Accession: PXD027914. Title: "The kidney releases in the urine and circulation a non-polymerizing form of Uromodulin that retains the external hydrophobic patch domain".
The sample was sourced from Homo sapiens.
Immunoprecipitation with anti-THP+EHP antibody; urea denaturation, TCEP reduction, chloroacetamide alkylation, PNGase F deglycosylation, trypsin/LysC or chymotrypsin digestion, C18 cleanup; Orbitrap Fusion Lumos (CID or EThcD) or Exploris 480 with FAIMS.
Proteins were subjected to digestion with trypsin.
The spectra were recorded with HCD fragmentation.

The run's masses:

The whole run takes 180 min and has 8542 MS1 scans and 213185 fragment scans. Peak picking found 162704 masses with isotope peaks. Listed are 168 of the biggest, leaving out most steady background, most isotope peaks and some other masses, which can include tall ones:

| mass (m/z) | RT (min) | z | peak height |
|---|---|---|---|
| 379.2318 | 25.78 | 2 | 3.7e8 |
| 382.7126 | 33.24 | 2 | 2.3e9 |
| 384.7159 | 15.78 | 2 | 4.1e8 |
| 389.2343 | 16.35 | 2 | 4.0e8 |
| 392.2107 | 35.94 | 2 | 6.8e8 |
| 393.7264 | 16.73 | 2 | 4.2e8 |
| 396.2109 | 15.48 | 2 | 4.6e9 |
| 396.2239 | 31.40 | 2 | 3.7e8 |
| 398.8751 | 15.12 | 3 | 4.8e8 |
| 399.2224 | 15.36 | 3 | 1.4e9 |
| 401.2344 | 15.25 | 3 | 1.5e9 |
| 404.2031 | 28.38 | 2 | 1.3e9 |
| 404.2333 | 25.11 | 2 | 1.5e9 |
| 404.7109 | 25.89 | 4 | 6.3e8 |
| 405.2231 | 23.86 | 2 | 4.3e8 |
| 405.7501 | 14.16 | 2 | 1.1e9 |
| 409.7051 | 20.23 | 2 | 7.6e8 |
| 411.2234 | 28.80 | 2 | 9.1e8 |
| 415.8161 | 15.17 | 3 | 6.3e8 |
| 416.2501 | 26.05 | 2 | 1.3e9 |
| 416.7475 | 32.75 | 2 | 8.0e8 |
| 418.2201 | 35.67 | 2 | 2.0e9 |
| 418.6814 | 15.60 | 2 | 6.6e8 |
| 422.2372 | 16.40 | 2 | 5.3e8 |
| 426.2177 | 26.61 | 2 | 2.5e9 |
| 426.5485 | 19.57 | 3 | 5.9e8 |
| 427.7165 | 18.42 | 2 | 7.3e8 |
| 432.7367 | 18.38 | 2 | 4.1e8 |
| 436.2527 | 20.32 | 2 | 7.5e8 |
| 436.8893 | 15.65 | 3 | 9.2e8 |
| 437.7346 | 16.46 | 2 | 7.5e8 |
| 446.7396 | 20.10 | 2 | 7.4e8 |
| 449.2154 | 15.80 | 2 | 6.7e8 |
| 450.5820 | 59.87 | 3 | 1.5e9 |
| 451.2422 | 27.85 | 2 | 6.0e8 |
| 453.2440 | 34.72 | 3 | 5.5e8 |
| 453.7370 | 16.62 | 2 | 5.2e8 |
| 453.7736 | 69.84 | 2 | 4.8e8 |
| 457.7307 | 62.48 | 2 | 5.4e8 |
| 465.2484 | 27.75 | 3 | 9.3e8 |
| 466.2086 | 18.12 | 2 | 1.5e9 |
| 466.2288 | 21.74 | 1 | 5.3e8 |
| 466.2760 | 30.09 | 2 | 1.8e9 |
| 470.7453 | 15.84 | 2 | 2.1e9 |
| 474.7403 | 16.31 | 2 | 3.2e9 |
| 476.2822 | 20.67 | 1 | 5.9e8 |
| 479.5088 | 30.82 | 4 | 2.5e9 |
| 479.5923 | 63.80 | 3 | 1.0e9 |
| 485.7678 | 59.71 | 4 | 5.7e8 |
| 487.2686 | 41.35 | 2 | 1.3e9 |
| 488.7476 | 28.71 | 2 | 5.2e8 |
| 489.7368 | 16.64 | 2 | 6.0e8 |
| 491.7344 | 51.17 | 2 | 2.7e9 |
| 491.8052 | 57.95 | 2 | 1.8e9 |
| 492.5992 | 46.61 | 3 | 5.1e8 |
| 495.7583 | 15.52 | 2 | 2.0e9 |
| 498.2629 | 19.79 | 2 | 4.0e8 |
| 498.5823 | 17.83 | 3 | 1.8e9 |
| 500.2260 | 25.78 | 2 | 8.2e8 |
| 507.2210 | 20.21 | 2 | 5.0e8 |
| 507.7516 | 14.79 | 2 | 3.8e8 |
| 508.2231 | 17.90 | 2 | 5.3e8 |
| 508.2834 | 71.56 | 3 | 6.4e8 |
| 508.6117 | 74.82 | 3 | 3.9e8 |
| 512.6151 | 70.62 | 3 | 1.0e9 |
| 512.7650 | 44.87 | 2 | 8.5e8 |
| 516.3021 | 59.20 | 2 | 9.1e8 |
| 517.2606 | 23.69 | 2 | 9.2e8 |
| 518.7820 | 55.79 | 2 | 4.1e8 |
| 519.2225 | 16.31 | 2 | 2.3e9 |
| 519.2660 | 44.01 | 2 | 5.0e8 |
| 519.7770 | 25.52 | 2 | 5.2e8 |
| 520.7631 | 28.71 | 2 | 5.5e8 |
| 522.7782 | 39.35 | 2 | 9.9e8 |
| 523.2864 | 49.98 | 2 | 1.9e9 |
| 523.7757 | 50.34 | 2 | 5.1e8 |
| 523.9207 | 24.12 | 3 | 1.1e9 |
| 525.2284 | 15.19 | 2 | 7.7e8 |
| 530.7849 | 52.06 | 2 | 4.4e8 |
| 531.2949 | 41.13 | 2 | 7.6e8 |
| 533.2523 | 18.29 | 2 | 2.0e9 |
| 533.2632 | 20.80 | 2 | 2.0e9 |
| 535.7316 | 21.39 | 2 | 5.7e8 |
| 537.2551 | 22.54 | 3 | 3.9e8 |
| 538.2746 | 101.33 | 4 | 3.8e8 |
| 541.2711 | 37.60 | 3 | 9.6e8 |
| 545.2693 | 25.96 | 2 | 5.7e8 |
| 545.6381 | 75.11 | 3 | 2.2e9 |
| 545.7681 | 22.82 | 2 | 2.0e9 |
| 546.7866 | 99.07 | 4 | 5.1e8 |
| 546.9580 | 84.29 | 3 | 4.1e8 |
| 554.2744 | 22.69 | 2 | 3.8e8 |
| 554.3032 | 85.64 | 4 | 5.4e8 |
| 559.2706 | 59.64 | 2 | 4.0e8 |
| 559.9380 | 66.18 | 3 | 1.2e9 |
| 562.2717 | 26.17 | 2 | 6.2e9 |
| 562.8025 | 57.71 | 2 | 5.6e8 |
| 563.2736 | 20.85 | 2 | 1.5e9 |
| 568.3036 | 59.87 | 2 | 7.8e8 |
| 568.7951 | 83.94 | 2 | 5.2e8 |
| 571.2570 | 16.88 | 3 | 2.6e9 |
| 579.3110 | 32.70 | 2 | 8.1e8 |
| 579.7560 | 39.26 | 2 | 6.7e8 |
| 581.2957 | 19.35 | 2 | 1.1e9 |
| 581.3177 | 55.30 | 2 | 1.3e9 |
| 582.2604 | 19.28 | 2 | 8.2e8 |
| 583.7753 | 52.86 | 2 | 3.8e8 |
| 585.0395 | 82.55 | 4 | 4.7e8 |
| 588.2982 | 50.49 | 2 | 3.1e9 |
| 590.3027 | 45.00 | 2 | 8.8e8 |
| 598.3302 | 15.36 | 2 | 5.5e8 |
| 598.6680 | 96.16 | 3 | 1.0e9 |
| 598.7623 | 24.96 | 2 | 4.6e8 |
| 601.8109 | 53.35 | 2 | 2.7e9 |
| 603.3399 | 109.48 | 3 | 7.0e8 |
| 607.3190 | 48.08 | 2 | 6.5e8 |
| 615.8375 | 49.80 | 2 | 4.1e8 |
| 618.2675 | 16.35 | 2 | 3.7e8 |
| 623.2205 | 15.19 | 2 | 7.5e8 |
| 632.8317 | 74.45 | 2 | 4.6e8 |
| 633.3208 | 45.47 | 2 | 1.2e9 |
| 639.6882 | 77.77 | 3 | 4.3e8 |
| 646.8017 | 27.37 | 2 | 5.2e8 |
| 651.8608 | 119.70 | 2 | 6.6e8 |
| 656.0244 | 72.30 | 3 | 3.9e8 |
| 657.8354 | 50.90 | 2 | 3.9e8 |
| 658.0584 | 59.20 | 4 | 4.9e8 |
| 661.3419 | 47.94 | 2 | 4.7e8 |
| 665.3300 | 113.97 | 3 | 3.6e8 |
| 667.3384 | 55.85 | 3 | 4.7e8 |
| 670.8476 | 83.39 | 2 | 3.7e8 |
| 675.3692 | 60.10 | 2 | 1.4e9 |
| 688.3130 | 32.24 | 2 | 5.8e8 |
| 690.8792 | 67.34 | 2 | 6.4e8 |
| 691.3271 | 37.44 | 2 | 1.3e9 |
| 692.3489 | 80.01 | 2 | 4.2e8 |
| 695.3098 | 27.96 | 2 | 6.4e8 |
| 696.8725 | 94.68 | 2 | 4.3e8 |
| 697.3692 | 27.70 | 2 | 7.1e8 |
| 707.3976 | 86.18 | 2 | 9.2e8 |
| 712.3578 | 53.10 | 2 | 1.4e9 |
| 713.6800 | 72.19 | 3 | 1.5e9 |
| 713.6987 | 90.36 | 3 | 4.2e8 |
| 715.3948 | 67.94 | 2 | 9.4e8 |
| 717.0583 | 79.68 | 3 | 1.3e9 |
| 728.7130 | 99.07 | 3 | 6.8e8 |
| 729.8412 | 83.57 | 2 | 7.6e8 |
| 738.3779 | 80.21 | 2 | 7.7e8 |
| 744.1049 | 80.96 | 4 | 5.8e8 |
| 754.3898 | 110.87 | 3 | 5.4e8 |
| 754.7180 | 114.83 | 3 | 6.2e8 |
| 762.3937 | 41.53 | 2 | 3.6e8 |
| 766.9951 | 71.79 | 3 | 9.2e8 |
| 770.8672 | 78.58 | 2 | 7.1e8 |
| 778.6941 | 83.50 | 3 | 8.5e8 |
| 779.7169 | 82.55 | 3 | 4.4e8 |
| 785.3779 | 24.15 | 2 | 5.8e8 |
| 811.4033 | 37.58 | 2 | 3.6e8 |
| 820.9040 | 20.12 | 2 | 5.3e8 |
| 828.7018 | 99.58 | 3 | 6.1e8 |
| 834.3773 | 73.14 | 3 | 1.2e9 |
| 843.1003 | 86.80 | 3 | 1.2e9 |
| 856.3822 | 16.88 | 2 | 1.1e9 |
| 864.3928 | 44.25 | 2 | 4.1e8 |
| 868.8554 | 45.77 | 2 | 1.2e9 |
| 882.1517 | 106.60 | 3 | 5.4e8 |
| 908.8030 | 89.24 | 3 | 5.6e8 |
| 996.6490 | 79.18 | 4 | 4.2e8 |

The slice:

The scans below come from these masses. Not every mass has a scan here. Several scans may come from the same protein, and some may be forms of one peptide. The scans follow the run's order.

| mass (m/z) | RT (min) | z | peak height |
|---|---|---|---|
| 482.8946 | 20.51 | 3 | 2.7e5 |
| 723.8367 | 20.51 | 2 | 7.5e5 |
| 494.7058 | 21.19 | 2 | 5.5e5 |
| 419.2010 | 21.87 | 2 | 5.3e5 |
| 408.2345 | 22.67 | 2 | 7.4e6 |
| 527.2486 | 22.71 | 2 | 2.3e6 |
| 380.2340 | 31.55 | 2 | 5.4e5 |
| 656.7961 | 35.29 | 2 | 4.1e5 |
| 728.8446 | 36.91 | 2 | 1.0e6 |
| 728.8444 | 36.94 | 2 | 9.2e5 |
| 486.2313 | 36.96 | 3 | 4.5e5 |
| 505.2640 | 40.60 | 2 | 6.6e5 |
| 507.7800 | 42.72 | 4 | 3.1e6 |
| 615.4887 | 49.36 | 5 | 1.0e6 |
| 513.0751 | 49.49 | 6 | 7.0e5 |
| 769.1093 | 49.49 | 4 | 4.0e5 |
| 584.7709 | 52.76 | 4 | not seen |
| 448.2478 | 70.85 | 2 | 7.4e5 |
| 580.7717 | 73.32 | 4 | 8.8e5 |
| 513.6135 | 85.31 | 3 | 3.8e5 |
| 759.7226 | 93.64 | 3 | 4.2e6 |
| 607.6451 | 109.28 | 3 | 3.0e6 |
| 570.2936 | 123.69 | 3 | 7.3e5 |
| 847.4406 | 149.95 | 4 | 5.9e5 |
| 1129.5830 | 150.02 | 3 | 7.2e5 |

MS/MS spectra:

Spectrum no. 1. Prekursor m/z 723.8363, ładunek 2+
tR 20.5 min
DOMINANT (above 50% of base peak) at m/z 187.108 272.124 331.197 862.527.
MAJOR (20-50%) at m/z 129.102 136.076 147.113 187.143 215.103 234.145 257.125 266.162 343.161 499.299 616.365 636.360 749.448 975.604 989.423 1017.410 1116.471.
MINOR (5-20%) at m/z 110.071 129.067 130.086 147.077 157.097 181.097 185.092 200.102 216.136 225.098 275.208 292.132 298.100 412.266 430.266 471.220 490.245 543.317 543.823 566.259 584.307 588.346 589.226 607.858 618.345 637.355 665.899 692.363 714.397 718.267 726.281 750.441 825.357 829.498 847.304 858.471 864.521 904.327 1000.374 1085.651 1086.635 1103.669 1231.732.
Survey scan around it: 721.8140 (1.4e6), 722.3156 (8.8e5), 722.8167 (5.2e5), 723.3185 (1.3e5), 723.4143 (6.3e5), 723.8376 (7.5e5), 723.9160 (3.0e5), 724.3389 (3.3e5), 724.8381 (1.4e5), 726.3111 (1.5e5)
Marked peaks: y1 +K (147.113), y2 +S (234.145), y3 +P (331.197), y4 +V (430.266), b2 +YQ (292.132), b4 +C(+57.02)H (589.226), b5 +E (718.267), b6 +E (847.304), b7 +G (904.327), b8 +L (1017.410), b9 +V (1116.471), y1-H2O (129.102), y1-NH3 (130.086), y2-H2O (216.136), b8-NH3 (1000.374), imm(H) (110.071), imm(Y) (136.076)
Possible sequences: {"YQC(+57.02)HEEGLVPSK": "99%"}

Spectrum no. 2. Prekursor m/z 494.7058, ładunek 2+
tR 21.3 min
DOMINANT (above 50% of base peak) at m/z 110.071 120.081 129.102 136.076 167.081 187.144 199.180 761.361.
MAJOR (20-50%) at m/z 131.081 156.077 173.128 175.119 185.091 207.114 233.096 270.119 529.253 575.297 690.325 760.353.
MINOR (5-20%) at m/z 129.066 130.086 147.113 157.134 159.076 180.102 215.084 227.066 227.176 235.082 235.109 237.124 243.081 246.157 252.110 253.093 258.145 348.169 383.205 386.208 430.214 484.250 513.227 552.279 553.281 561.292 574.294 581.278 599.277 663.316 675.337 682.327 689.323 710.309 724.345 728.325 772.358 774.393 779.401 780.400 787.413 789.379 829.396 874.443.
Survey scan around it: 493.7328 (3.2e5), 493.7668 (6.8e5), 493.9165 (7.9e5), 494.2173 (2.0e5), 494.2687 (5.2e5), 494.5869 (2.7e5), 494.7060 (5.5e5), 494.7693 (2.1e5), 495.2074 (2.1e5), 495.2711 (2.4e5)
Marked peaks: y1 +H (156.077), y2 +N (270.119), y3 +L (383.205), y4 +T (484.250), y5 +D (599.277), y6 +E (728.325), y2-H2O (252.110), y2-NH3 (253.093), y6-H2O (710.309), b2-H2O (243.081), a2 (233.096), imm(H) (110.071)
Possible sequences: {"EMEDTLNH": "95%"}

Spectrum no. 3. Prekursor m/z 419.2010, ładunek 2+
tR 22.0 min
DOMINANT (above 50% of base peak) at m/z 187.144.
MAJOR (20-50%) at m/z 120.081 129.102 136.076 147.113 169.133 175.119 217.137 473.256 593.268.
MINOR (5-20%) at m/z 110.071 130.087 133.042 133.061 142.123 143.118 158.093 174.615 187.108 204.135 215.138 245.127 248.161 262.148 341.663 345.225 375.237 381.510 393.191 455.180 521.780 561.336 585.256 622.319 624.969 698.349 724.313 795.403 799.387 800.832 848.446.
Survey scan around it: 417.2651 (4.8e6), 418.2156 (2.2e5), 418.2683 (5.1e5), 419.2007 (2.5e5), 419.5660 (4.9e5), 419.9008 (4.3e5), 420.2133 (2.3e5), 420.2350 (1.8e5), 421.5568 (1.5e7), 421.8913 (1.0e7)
Marked peaks: y1 +R (175.119), y2 +S (262.148), y3 +M (393.191), y5 +AE (593.268), y6 +M (724.313), b2 +LM (245.127), y1-NH3 (158.093), a2 (217.137)
Possible sequences: {"LMAEMSR": "98%"}

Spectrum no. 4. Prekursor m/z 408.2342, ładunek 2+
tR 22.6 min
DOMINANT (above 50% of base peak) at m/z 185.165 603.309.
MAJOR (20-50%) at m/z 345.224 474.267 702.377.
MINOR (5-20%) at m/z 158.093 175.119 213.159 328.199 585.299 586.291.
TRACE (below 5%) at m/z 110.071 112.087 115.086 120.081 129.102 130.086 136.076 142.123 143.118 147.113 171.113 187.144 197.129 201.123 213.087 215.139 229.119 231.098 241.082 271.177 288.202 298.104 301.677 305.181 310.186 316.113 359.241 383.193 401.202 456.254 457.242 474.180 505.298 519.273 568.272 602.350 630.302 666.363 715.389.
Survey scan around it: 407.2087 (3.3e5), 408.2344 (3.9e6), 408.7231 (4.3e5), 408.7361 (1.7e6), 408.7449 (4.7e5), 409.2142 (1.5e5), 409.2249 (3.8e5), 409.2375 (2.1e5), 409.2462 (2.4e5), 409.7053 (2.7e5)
Marked peaks: y1 +R (175.119), y2 +L (288.202), y3 +G (345.224), y4 +E (474.267), y5 +E (603.309), y6 +V (702.377), b2 +LV (213.159), y1-NH3 (158.093), y2-NH3 (271.177), y3-NH3 (328.199), y4-H2O (456.254), y4-NH3 (457.242), y5-H2O (585.299), a2 (185.165), GL-CO internal (143.118), GL internal (171.113), VE-CO internal (201.123), VE internal (229.119), EEG-H2O internal (298.104), EEG internal (316.113), imm(R-NH3) (112.087)
Possible sequences: {"LVEEGLR": "99%"}

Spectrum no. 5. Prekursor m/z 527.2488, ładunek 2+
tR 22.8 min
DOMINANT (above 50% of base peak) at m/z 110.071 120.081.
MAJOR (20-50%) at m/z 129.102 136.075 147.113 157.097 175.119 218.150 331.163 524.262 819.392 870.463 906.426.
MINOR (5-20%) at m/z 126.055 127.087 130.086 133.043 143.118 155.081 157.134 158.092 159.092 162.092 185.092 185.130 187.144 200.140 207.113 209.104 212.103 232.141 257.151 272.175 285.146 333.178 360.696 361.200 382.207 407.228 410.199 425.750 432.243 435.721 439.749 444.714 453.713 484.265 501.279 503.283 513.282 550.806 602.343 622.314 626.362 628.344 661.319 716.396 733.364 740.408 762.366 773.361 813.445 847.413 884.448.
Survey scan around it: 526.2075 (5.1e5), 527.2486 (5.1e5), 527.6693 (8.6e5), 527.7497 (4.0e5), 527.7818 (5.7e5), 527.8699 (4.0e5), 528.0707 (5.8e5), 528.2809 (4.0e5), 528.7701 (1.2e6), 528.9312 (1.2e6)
Marked peaks: y1 +R (175.119), y2 +W (361.200), y3 +Y (524.262), y4 +H (661.319), y4²⁺ (331.163), y5 +T (762.366), y6 +G (819.392), y6²⁺ (410.199), y7 +S (906.426), y7²⁺ (453.713), y1-NH3 (158.092), y7-H2O²⁺ (444.714), a2 (207.113), imm(H) (110.071), imm(F) (120.081), imm(Y) (136.075), imm(W) (159.092)
Possible sequences: {"FSGTHYWR": "99%"}

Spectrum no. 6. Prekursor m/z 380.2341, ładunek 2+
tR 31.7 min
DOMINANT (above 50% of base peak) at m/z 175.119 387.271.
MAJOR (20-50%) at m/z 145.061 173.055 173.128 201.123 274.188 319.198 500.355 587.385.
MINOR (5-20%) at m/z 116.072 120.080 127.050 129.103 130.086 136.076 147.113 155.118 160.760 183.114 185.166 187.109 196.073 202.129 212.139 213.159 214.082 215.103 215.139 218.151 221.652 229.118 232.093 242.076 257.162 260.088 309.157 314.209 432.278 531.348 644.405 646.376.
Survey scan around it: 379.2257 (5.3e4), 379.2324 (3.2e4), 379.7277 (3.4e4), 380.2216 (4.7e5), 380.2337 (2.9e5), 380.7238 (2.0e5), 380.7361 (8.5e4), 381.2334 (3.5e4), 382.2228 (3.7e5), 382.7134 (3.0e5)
Marked peaks: y1 +K (147.113), y2 +A (218.151), y3 +T (319.198), y4 +L (432.278), y5 +V (531.348), y6 +D (646.376), b2 +LD (229.118), y1-H2O (129.103), y1-NH3 (130.086), a2 (201.123)
Possible sequences: {"LDVLTAK": "95%", "LDVTLAK": "5%"}
The evidence is split between these peptides.

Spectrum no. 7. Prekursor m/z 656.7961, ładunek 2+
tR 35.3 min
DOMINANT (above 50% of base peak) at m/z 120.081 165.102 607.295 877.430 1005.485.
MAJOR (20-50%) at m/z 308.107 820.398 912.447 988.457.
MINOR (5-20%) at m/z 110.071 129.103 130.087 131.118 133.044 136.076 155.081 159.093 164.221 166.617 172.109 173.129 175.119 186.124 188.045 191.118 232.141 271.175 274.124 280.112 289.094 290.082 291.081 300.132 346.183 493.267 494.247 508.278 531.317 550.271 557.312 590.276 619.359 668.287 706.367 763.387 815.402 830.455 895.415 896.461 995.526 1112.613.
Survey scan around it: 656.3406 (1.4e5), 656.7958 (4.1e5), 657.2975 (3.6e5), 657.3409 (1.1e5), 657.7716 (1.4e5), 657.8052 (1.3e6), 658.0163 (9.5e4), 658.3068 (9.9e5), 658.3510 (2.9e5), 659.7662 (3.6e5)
Marked peaks: y1 +R (175.119), y2 +G (232.141), y4 +GG (346.183), y6 +GF (550.271), y7 +G (607.295), y8 +V (706.367), y9 +G (763.387), y10 +G (820.398), y11 +G (877.430), y12 +Q (1005.485), b2 +FC(+57.02) (308.107), y7-NH3 (590.276), y12-NH3 (988.457), a2 (280.112), QGGG internal (300.132), imm(F) (120.081), imm(C(cam)) (133.044)
Possible sequences: {"FC(+57.02)QGGGVGGFGGGR": "99%"}

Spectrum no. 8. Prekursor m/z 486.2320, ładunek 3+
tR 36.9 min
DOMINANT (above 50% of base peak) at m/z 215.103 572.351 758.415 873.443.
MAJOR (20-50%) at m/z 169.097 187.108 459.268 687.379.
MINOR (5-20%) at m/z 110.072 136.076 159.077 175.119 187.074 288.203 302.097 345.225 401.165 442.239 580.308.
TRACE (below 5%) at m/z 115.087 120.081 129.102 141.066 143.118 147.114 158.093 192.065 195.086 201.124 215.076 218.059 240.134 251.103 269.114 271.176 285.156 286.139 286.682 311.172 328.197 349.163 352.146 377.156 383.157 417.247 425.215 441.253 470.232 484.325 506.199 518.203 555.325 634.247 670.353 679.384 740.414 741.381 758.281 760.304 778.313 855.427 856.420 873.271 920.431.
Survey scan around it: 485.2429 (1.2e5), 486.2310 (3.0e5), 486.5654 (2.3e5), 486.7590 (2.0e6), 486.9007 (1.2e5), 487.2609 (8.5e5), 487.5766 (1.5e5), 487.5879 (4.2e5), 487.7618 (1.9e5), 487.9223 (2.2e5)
Marked peaks: y1 +R (175.119), y2 +L (288.203), y3 +E (417.247), y4 +Y (580.308), y5 +V (679.384), b4 (377.156), b5 +E (506.199), b8 +QSG (778.313), y1-NH3 (158.093), y2-NH3 (271.176), b7-H2O²⁺ (352.146), b8-H2O (760.304), a4 (349.163), imm(H) (110.072), imm(Y) (136.076)
Possible sequences: {"(-17.03)-QAGHEQSGVYELR": "90%"}

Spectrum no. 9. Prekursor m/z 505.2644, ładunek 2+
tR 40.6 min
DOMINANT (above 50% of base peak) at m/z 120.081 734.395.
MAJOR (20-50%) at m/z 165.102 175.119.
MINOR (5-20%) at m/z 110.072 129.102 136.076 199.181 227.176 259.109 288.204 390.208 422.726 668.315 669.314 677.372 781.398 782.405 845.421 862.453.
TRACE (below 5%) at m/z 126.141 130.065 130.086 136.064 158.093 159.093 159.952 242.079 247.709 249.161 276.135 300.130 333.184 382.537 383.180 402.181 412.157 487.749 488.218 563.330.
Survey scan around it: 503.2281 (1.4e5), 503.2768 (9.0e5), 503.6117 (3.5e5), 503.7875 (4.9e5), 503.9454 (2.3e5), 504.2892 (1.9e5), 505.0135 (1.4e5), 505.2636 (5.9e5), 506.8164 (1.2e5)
Marked peaks: y1 +R (175.119), y2 +L (288.204), y4 +QF (563.330), y5 +N (677.372), y6 +G (734.395), y7 +Q (862.453), b2 +FQ (276.135), y1-NH3 (158.093), y7-NH3 (845.421), b2-NH3 (259.109), QGN internal (300.130), imm(F) (120.081)
Possible sequences: {"FQGNQFLR": "99%"}

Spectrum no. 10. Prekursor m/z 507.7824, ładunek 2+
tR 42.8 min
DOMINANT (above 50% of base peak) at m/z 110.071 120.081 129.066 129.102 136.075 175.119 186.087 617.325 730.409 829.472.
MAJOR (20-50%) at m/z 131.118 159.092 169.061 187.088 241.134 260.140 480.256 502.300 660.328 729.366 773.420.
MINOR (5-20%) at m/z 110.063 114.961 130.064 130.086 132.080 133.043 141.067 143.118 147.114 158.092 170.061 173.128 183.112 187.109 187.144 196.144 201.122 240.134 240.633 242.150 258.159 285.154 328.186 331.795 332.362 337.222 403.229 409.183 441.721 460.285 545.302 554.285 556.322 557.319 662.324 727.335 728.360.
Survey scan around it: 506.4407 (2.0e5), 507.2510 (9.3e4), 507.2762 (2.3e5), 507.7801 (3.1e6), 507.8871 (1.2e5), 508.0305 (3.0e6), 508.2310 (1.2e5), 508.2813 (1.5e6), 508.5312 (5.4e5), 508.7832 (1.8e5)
Marked peaks: y1 +R (175.119), y3 +VE (403.229), y4 +V (502.300), y5 +D (617.325), y6 +L (730.409), y7 +V (829.472), b2 +GQ (186.087), b3 +V (285.154), b2-NH3 (169.061), a2 (158.092), VLD internal (328.186)
Possible sequences: {"GQVLDVVER": "95%"}

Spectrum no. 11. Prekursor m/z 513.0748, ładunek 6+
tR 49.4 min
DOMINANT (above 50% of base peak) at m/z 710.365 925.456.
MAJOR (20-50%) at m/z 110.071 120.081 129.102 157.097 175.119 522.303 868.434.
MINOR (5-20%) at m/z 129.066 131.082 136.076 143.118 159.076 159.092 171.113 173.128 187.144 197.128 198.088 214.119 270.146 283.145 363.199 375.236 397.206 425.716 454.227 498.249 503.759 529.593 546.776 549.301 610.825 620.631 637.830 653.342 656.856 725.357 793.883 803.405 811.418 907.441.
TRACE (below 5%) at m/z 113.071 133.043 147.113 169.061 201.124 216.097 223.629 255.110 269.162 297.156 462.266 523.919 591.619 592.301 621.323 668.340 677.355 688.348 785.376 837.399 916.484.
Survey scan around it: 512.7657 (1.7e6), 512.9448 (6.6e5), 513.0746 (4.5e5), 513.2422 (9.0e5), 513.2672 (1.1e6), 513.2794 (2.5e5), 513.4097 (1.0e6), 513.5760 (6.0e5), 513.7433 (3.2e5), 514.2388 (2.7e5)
Marked peaks: y1 +R (175.119), y3²⁺ +RD (223.629), y8²⁺ (498.249), y9²⁺ +P (546.776), y10²⁺ +K (610.825), y11²⁺ +D (668.340), y12²⁺ +N (725.357), y13²⁺ +H (793.883), y13³⁺ (529.593), y14³⁺ +W (591.619), y15³⁺ +S (620.631), b2 +LG (171.113), y13-NH3²⁺ (785.376), a2 (143.118), imm(H) (110.071), imm(F) (120.081), imm(Y) (136.076), imm(W) (159.092)
Possible sequences: {"LGQYHGDAGDSLSWHNDKPFSTVDRDR": "90%"}
Further peaks fit a co-eluting peptide: VGGTGMFTVR, charge 2, m/z 512.77; its peaks: b2 (157.097), b3 (214.119), y3 (375.236), y4 (522.303), y5 (653.342), y6 (710.365), y7 (811.418), y8 (868.434), y9 (925.456)

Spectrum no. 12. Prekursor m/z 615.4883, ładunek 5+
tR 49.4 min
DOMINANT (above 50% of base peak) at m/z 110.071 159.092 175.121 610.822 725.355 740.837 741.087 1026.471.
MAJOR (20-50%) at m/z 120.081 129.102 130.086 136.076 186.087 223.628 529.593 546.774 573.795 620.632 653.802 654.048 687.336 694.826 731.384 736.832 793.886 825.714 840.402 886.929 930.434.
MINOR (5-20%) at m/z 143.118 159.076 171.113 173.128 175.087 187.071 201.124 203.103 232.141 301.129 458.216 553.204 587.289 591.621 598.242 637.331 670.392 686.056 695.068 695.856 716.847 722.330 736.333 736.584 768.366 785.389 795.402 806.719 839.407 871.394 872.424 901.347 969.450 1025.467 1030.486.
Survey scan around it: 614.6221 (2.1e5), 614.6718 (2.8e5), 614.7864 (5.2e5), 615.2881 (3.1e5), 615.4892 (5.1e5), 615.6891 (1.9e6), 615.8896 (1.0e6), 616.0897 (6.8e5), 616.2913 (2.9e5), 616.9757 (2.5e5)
Same neutral mass as scan 11, at another charge and at about the same time. The peaks in common include scan 11's y3²⁺, y9²⁺, y10²⁺, y12²⁺, y13²⁺, y13³⁺, y14³⁺ and y15³⁺.
Marked peaks: y1 +R (175.121), y3²⁺ +RD (223.628), y9²⁺ (546.774), y10²⁺ +K (610.822), y12²⁺ +ND (725.355), y13²⁺ +H (793.886), y13³⁺ (529.593), y14²⁺ +W (886.929), y14³⁺ (591.621), y15²⁺ +S (930.434), y15³⁺ (620.632), y17²⁺ +SL (1030.486), y17³⁺ (687.336), y20³⁺ +AGD (768.366), y21³⁺ +D (806.719), y22³⁺ +G (825.714), y23³⁺ +H (871.394), b2 +LG (171.113), y12-NH3²⁺ (716.847), a2 (143.118), DA-CO internal (159.076), SL-CO internal (173.128), GQ internal (186.087), DA internal (187.071), SL internal (201.124), YH internal (301.129), imm(H) (110.071), imm(F) (120.081), imm(Y) (136.076), imm(W) (159.092)
Possible sequences: {"LGQYHGDAGDSLSWHNDKPFSTVDRDR": "99%"}

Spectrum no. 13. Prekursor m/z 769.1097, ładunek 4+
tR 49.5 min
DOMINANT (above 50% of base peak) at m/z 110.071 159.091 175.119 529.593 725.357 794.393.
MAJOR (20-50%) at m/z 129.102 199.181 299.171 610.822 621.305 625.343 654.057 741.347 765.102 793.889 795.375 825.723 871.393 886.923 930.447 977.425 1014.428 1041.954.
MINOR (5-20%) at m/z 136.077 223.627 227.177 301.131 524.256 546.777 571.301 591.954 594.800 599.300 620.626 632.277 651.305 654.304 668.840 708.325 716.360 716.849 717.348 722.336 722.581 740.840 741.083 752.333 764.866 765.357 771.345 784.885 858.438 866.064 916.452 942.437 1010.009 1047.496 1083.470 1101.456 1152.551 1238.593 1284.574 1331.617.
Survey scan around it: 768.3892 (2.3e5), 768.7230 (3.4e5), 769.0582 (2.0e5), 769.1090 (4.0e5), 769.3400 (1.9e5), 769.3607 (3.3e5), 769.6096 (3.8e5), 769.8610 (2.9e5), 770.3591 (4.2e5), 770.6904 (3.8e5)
Same neutral mass as scan 11, at another charge and at about the same time. The peaks in common include that scan's y1, y3²⁺, y9²⁺, y10²⁺, y12²⁺, y13²⁺, y13³⁺ and y15³⁺.
Marked peaks: y1 +R (175.119), y3²⁺ +RD (223.627), y9²⁺ (546.777), y10²⁺ +K (610.822), y12²⁺ +ND (725.357), y13²⁺ +H (793.889), y13³⁺ (529.593), y14²⁺ +W (886.923), y15²⁺ +S (930.447), y15³⁺ (620.626), y22³⁺ (825.723), y23³⁺ +H (871.393), y26⁴⁺ +GQY (740.840), b3 +LGQ (299.171), b5 +YH (599.300), b7 +GD (771.345), b10 +AGD (1014.428), b11 +S (1101.456), y12-H2O²⁺ (716.360), y12-NH3²⁺ (716.849), y13-H2O²⁺ (784.885), a5 (571.301), parent-NH3⁴⁺ (764.866), YH internal (301.131), imm(H) (110.071), imm(Y) (136.077), imm(W) (159.091), y12-NH3²⁺+i (717.348), y13²⁺+i (794.393)
Possible sequences: {"LGQYHGDAGDSLSWHNDKPFSTVDRDR": "99%"}

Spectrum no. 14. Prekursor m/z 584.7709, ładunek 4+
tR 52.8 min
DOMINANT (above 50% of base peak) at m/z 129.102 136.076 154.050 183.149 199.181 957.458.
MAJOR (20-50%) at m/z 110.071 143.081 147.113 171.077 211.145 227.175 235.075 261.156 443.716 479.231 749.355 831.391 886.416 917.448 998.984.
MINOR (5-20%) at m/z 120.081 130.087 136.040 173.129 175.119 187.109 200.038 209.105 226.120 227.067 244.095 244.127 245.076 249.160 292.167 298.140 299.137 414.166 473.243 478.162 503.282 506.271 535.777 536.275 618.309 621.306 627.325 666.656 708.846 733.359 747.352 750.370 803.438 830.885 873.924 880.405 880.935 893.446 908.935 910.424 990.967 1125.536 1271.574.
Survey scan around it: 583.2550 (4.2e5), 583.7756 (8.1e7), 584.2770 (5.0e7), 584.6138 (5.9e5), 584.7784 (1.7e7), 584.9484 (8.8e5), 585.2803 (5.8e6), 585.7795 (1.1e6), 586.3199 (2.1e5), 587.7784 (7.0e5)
Marked peaks: y1 +K (147.113), y2 +N (261.156), y4 +EI (503.282), y5 +D (618.309), y6 +E (747.352), y7 +Y (910.424), y9 +SK (1125.536), y10²⁺ +K (627.325), y11²⁺ +Y (708.846), y13²⁺ +ED (830.885), y14²⁺ +V (880.405), b2 +SM(+15.99) (235.075), b4 +QD (478.162), y1-H2O (129.102), y1-NH3 (130.087), y2-NH3 (244.127), b2-CH4SO (171.077), b3-CH4SO (299.137), imm(Y) (136.076), y13²⁺+i (831.391)
Possible sequences: {"SM(+15.99)QDVVEDYKSKYEDEINK": "99%"}

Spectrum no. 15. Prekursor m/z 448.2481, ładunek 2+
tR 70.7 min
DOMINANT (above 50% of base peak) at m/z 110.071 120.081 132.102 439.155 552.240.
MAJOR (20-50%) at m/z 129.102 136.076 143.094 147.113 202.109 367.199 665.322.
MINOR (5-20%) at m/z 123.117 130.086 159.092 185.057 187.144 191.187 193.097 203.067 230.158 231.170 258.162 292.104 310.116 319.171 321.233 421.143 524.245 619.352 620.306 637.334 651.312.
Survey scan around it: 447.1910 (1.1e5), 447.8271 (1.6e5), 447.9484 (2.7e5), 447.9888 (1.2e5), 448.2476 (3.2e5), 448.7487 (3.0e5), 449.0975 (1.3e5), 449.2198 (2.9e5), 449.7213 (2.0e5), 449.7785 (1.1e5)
Marked peaks: y1 +L (132.102), y2 +V (231.170), b3 +GDH (310.116), b4 +E (439.155), b5 +L (552.240), b6 +L (665.322), b3-H2O (292.104), b4-H2O (421.143), a5 (524.245), imm(H) (110.071)
Possible sequences: {"GDHELLVL": "99%"}

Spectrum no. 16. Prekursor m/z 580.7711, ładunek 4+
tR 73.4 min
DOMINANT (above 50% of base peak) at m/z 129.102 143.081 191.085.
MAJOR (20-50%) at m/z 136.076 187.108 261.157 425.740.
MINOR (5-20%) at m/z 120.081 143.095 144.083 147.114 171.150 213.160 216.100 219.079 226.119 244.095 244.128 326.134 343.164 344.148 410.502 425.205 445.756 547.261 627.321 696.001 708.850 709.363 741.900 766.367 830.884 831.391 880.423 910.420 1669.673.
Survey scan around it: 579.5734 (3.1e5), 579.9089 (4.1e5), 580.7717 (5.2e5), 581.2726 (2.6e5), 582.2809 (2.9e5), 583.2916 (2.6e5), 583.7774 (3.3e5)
Relative to scan 14, this peptide measures about 16.00 Da lighter. Recurring here: scan 14's y1, y2, y7, y10²⁺, y11²⁺, y13²⁺ and y14²⁺. Moved by the same mass: that scan's b2 to 219.079.
Marked peaks: y1 +K (147.114), y2 +N (261.157), y7 (910.420), y10²⁺ +KSK (627.321), y11²⁺ +Y (708.850), y12²⁺ +D (766.367), y13²⁺ +E (830.884), y14²⁺ +V (880.423), b2 +SM (219.079), y1-H2O (129.102), y2-NH3 (244.128), a2 (191.085), VED-H2O internal (326.134), QDV internal (343.164), VED internal (344.148), imm(Y) (136.076), y13²⁺+i (831.391)
Possible sequences: {"SMQDVVEDYKSKYEDEINK": "99%"}

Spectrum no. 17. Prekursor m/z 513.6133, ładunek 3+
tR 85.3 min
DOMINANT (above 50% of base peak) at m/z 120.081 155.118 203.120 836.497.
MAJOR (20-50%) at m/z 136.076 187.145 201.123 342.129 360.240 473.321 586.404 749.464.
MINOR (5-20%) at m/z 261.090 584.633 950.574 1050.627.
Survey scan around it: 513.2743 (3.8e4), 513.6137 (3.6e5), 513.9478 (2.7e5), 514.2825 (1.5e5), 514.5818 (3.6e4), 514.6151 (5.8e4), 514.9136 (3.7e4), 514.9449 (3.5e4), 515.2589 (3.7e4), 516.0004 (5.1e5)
Marked peaks: y3 +GRK (360.240), y4 +L (473.321), y5 +L (586.404), y6 +Y (749.464), y7 +S (836.497), y9 +TL (1050.627), a2 (203.120), LS internal (201.123), ME internal (261.090), imm(Y) (136.076)
Possible sequences: {"VMEETLSYLLGRK": "99%"}

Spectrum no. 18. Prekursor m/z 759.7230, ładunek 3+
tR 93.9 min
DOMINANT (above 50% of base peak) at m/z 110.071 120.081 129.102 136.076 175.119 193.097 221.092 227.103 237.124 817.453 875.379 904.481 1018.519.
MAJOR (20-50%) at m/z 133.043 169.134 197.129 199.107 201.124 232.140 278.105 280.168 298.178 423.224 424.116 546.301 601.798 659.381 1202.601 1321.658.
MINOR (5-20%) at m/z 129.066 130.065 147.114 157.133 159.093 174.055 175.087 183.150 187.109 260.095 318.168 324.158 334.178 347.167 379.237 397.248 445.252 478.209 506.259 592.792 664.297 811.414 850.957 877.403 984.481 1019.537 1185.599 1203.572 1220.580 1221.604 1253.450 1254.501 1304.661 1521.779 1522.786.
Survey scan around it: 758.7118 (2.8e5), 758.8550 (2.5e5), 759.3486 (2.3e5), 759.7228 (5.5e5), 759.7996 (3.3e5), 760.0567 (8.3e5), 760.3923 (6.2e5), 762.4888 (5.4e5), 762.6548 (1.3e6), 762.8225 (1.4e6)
Marked peaks: none made
Possible sequences: unidentified

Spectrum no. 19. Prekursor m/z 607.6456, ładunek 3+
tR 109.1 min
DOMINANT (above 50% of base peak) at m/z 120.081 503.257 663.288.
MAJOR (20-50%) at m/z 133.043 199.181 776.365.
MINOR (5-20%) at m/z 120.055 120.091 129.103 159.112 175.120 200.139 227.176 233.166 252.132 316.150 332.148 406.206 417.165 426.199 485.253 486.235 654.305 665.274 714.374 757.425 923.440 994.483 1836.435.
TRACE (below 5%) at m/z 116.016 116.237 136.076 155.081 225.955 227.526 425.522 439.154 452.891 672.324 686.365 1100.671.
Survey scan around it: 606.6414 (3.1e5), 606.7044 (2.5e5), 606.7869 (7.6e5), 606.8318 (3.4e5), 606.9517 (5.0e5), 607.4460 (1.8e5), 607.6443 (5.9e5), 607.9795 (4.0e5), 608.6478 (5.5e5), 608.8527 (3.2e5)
Marked peaks: y1 +R (175.120), y4 +GSS (406.206), y5 +P (503.257), y5²⁺ (252.132), y6 +C(+57.02) (663.288), y6²⁺ (332.148), y7 +I (776.365), y8 +F (923.440), y9 +A (994.483), b2 +II (227.176), y5-H2O (485.253), y5-NH3 (486.235), a2 (199.181), PG internal (155.081), LDS internal (316.150), DSVD internal (417.165), imm(F) (120.081), imm(C(cam)) (133.043)
Possible sequences: {"IILDSVDAAFIC(+57.02)PGSSR": "99%"}

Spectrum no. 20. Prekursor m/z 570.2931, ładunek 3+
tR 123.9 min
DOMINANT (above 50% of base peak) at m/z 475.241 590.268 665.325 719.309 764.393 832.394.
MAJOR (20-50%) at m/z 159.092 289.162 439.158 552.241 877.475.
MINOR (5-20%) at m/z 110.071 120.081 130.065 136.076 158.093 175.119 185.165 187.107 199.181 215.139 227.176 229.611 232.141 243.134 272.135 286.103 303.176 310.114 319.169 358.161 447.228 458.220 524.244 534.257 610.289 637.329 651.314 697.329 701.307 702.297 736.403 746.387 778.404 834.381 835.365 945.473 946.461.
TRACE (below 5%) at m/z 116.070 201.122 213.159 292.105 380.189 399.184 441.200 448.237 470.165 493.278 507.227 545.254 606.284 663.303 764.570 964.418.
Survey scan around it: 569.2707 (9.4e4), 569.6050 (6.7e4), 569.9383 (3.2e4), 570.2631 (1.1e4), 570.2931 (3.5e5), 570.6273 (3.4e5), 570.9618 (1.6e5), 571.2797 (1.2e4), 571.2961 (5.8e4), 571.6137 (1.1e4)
Compared with scan 15, the neutral mass is about 813.38 Da heavier. Shared peaks include that scan's b3, b4, b5 and b6. Shifted by that mass: that scan's y1 to 945.473 (y8 here).
Marked peaks: y1 +R (175.119), y2 +G (232.141), y3 +G (289.162), y4 +W (475.241), y5 +D (590.268), y6 +E (719.309), y7 +L (832.394), y8 +L (945.473), b3 +GDH (310.114), b4 +E (439.158), b5 +L (552.241), b6 +L (665.325), b7 +V (764.393), b8 +L (877.475), y1-NH3 (158.093), y3-NH3 (272.135), y4-NH3²⁺ (229.611), b3-H2O (292.105), b7-H2O (746.387), a5 (524.244), a6 (637.329), a7 (736.403), LV-CO internal (185.165), LL-CO internal (199.181), LV internal (213.159), EL-CO internal (215.139), LL internal (227.176), EL internal (243.134), LED internal (358.161), HELL internal (493.278), imm(H) (110.071), imm(W) (159.092)
Possible sequences: {"GDHELLVLLEDWGGR": "99%"}

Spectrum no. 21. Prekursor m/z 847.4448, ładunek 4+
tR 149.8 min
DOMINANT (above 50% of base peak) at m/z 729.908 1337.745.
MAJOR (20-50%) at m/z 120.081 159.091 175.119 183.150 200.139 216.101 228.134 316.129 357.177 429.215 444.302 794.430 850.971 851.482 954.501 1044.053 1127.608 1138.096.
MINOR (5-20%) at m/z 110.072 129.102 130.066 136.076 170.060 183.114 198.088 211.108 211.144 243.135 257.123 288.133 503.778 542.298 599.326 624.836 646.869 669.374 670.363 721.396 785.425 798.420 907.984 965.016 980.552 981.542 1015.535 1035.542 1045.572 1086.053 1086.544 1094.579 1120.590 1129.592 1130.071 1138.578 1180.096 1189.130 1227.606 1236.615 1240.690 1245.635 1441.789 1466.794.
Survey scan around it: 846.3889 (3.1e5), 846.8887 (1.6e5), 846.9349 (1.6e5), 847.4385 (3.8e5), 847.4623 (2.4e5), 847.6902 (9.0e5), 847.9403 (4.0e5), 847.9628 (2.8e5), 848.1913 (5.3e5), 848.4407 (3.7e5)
Marked peaks: y1 +R (175.119), y3 +LR (444.302), y8²⁺ (503.778), y10²⁺ +LE (624.836), y12²⁺ +PL (729.908), y13²⁺ +E (794.430), y14²⁺ +L (850.971), y15²⁺ +N (907.984), y16²⁺ +N (965.016), y17²⁺ +T (1015.535), y18²⁺ +G (1044.053), y19²⁺ +T (1094.579), y20²⁺ +S (1138.096), y22²⁺ +NT (1245.635), b2 +WE (316.129), b3 +L (429.215), b4 +L (542.298), b5 +Q (670.363), b6 +Q (798.420), y5-NH3 (599.326), y12-NH3 (1441.789), y12-NH3²⁺ (721.396), y13-H2O²⁺ (785.425), y18-NH3²⁺ (1035.542), y19-NH3²⁺ (1086.053), y20-NH3²⁺ (1129.592), y21-NH3²⁺ (1180.096), y22-H2O²⁺ (1236.615), a2 (288.133), PL-CO internal (183.150), QV-CO internal (200.139), PL internal (211.144), QV internal (228.134), EL internal (243.135), QQ internal (257.123), NLE internal (357.177), imm(Y) (136.076), imm(W) (159.091)
Possible sequences: {"WELLQQVNTSTGTNNLEPLLENYIGDLRR": "90%"}

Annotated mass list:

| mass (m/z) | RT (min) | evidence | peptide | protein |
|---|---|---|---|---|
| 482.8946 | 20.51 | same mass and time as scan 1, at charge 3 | YQC(+57.02)HEEGLVPSK | LAMB2 |
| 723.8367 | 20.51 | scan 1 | YQC(+57.02)HEEGLVPSK | LAMB2 |
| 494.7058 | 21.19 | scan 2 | EMEDTLNH | IGFBP3 |
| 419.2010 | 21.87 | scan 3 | LMAEMSR | VCL |
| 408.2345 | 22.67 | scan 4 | LVEEGLR | ALAD |
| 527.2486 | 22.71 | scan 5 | FSGTHYWR | HPX |
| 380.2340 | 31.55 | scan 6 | LDVLTAK | VCL |
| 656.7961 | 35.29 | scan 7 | FC(+57.02)QGGGVGGFGGGR | KRT77 (or a close relative), a contaminant |
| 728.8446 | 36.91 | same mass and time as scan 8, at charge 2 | (-17.03)-QAGHEQSGVYELR | ANGPTL6 |
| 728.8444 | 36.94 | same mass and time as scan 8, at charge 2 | (-17.03)-QAGHEQSGVYELR | ANGPTL6 |
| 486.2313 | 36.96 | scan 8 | (-17.03)-QAGHEQSGVYELR | ANGPTL6 |
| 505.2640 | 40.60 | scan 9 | FQGNQFLR | HPX |
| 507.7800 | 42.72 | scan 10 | GQVLDVVER | LAMB2 |
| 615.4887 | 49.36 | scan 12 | LGQYHGDAGDSLSWHNDKPFSTVDRDR | ANGPTL6 |
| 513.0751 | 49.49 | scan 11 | LGQYHGDAGDSLSWHNDKPFSTVDRDR | ANGPTL6 |
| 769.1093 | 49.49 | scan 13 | LGQYHGDAGDSLSWHNDKPFSTVDRDR | ANGPTL6 |
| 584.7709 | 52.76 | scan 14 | SM(+15.99)QDVVEDYKSKYEDEINK | KRT77 (or a close relative), a contaminant |
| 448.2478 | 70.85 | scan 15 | GDHELLVL | ANGPTL6 |
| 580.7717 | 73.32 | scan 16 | SMQDVVEDYKSKYEDEINK | KRT77 (or a close relative), a contaminant |
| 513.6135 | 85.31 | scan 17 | VMEETLSYLLGRK | ARG1 |
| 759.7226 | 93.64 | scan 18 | unknown | - |
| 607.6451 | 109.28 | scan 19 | IILDSVDAAFIC(+57.02)PGSSR | HPX |
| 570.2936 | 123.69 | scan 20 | GDHELLVLLEDWGGR | ANGPTL6 |
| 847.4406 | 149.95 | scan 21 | WELLQQVNTSTGTNNLEPLLENYIGDLRR | KRT77 (or a close relative), a contaminant |
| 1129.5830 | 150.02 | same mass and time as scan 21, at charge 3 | WELLQQVNTSTGTNNLEPLLENYIGDLRR | KRT77 (or a close relative), a contaminant |

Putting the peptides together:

- Scans 1 and 10: 2 peptides of Laminin subunit beta-2 (LAMB2, P55268). These scans cover residues 576-584 and 747-758 of its 1798 residues.
- Scans 3 and 6: 2 peptides of Vinculin (VCL, P18206). These scans cover residues 360-366 and 997-1003 of its 1134 residues.
- Scans 5, 9 and 19: 3 peptides of Hemopexin (HPX, P02790). These scans cover residues 201-208, 277-284 and 355-371 of its 462 residues.
- Scans 7, 14, 16 and 21: 3 peptides of Keratin, type II cytoskeletal 1b (KRT77, Q7Z794), a common contaminant. These scans cover residues 82-95, 196-224 and 242-260 of its 578 residues.
- Scans 8, 11, 12, 13, 15 and 20: 4 peptides of Angiopoietin-related protein 6 (ANGPTL6, Q8NI99). These scans cover residues 265-277, 341-355 and 377-403 of its 470 residues.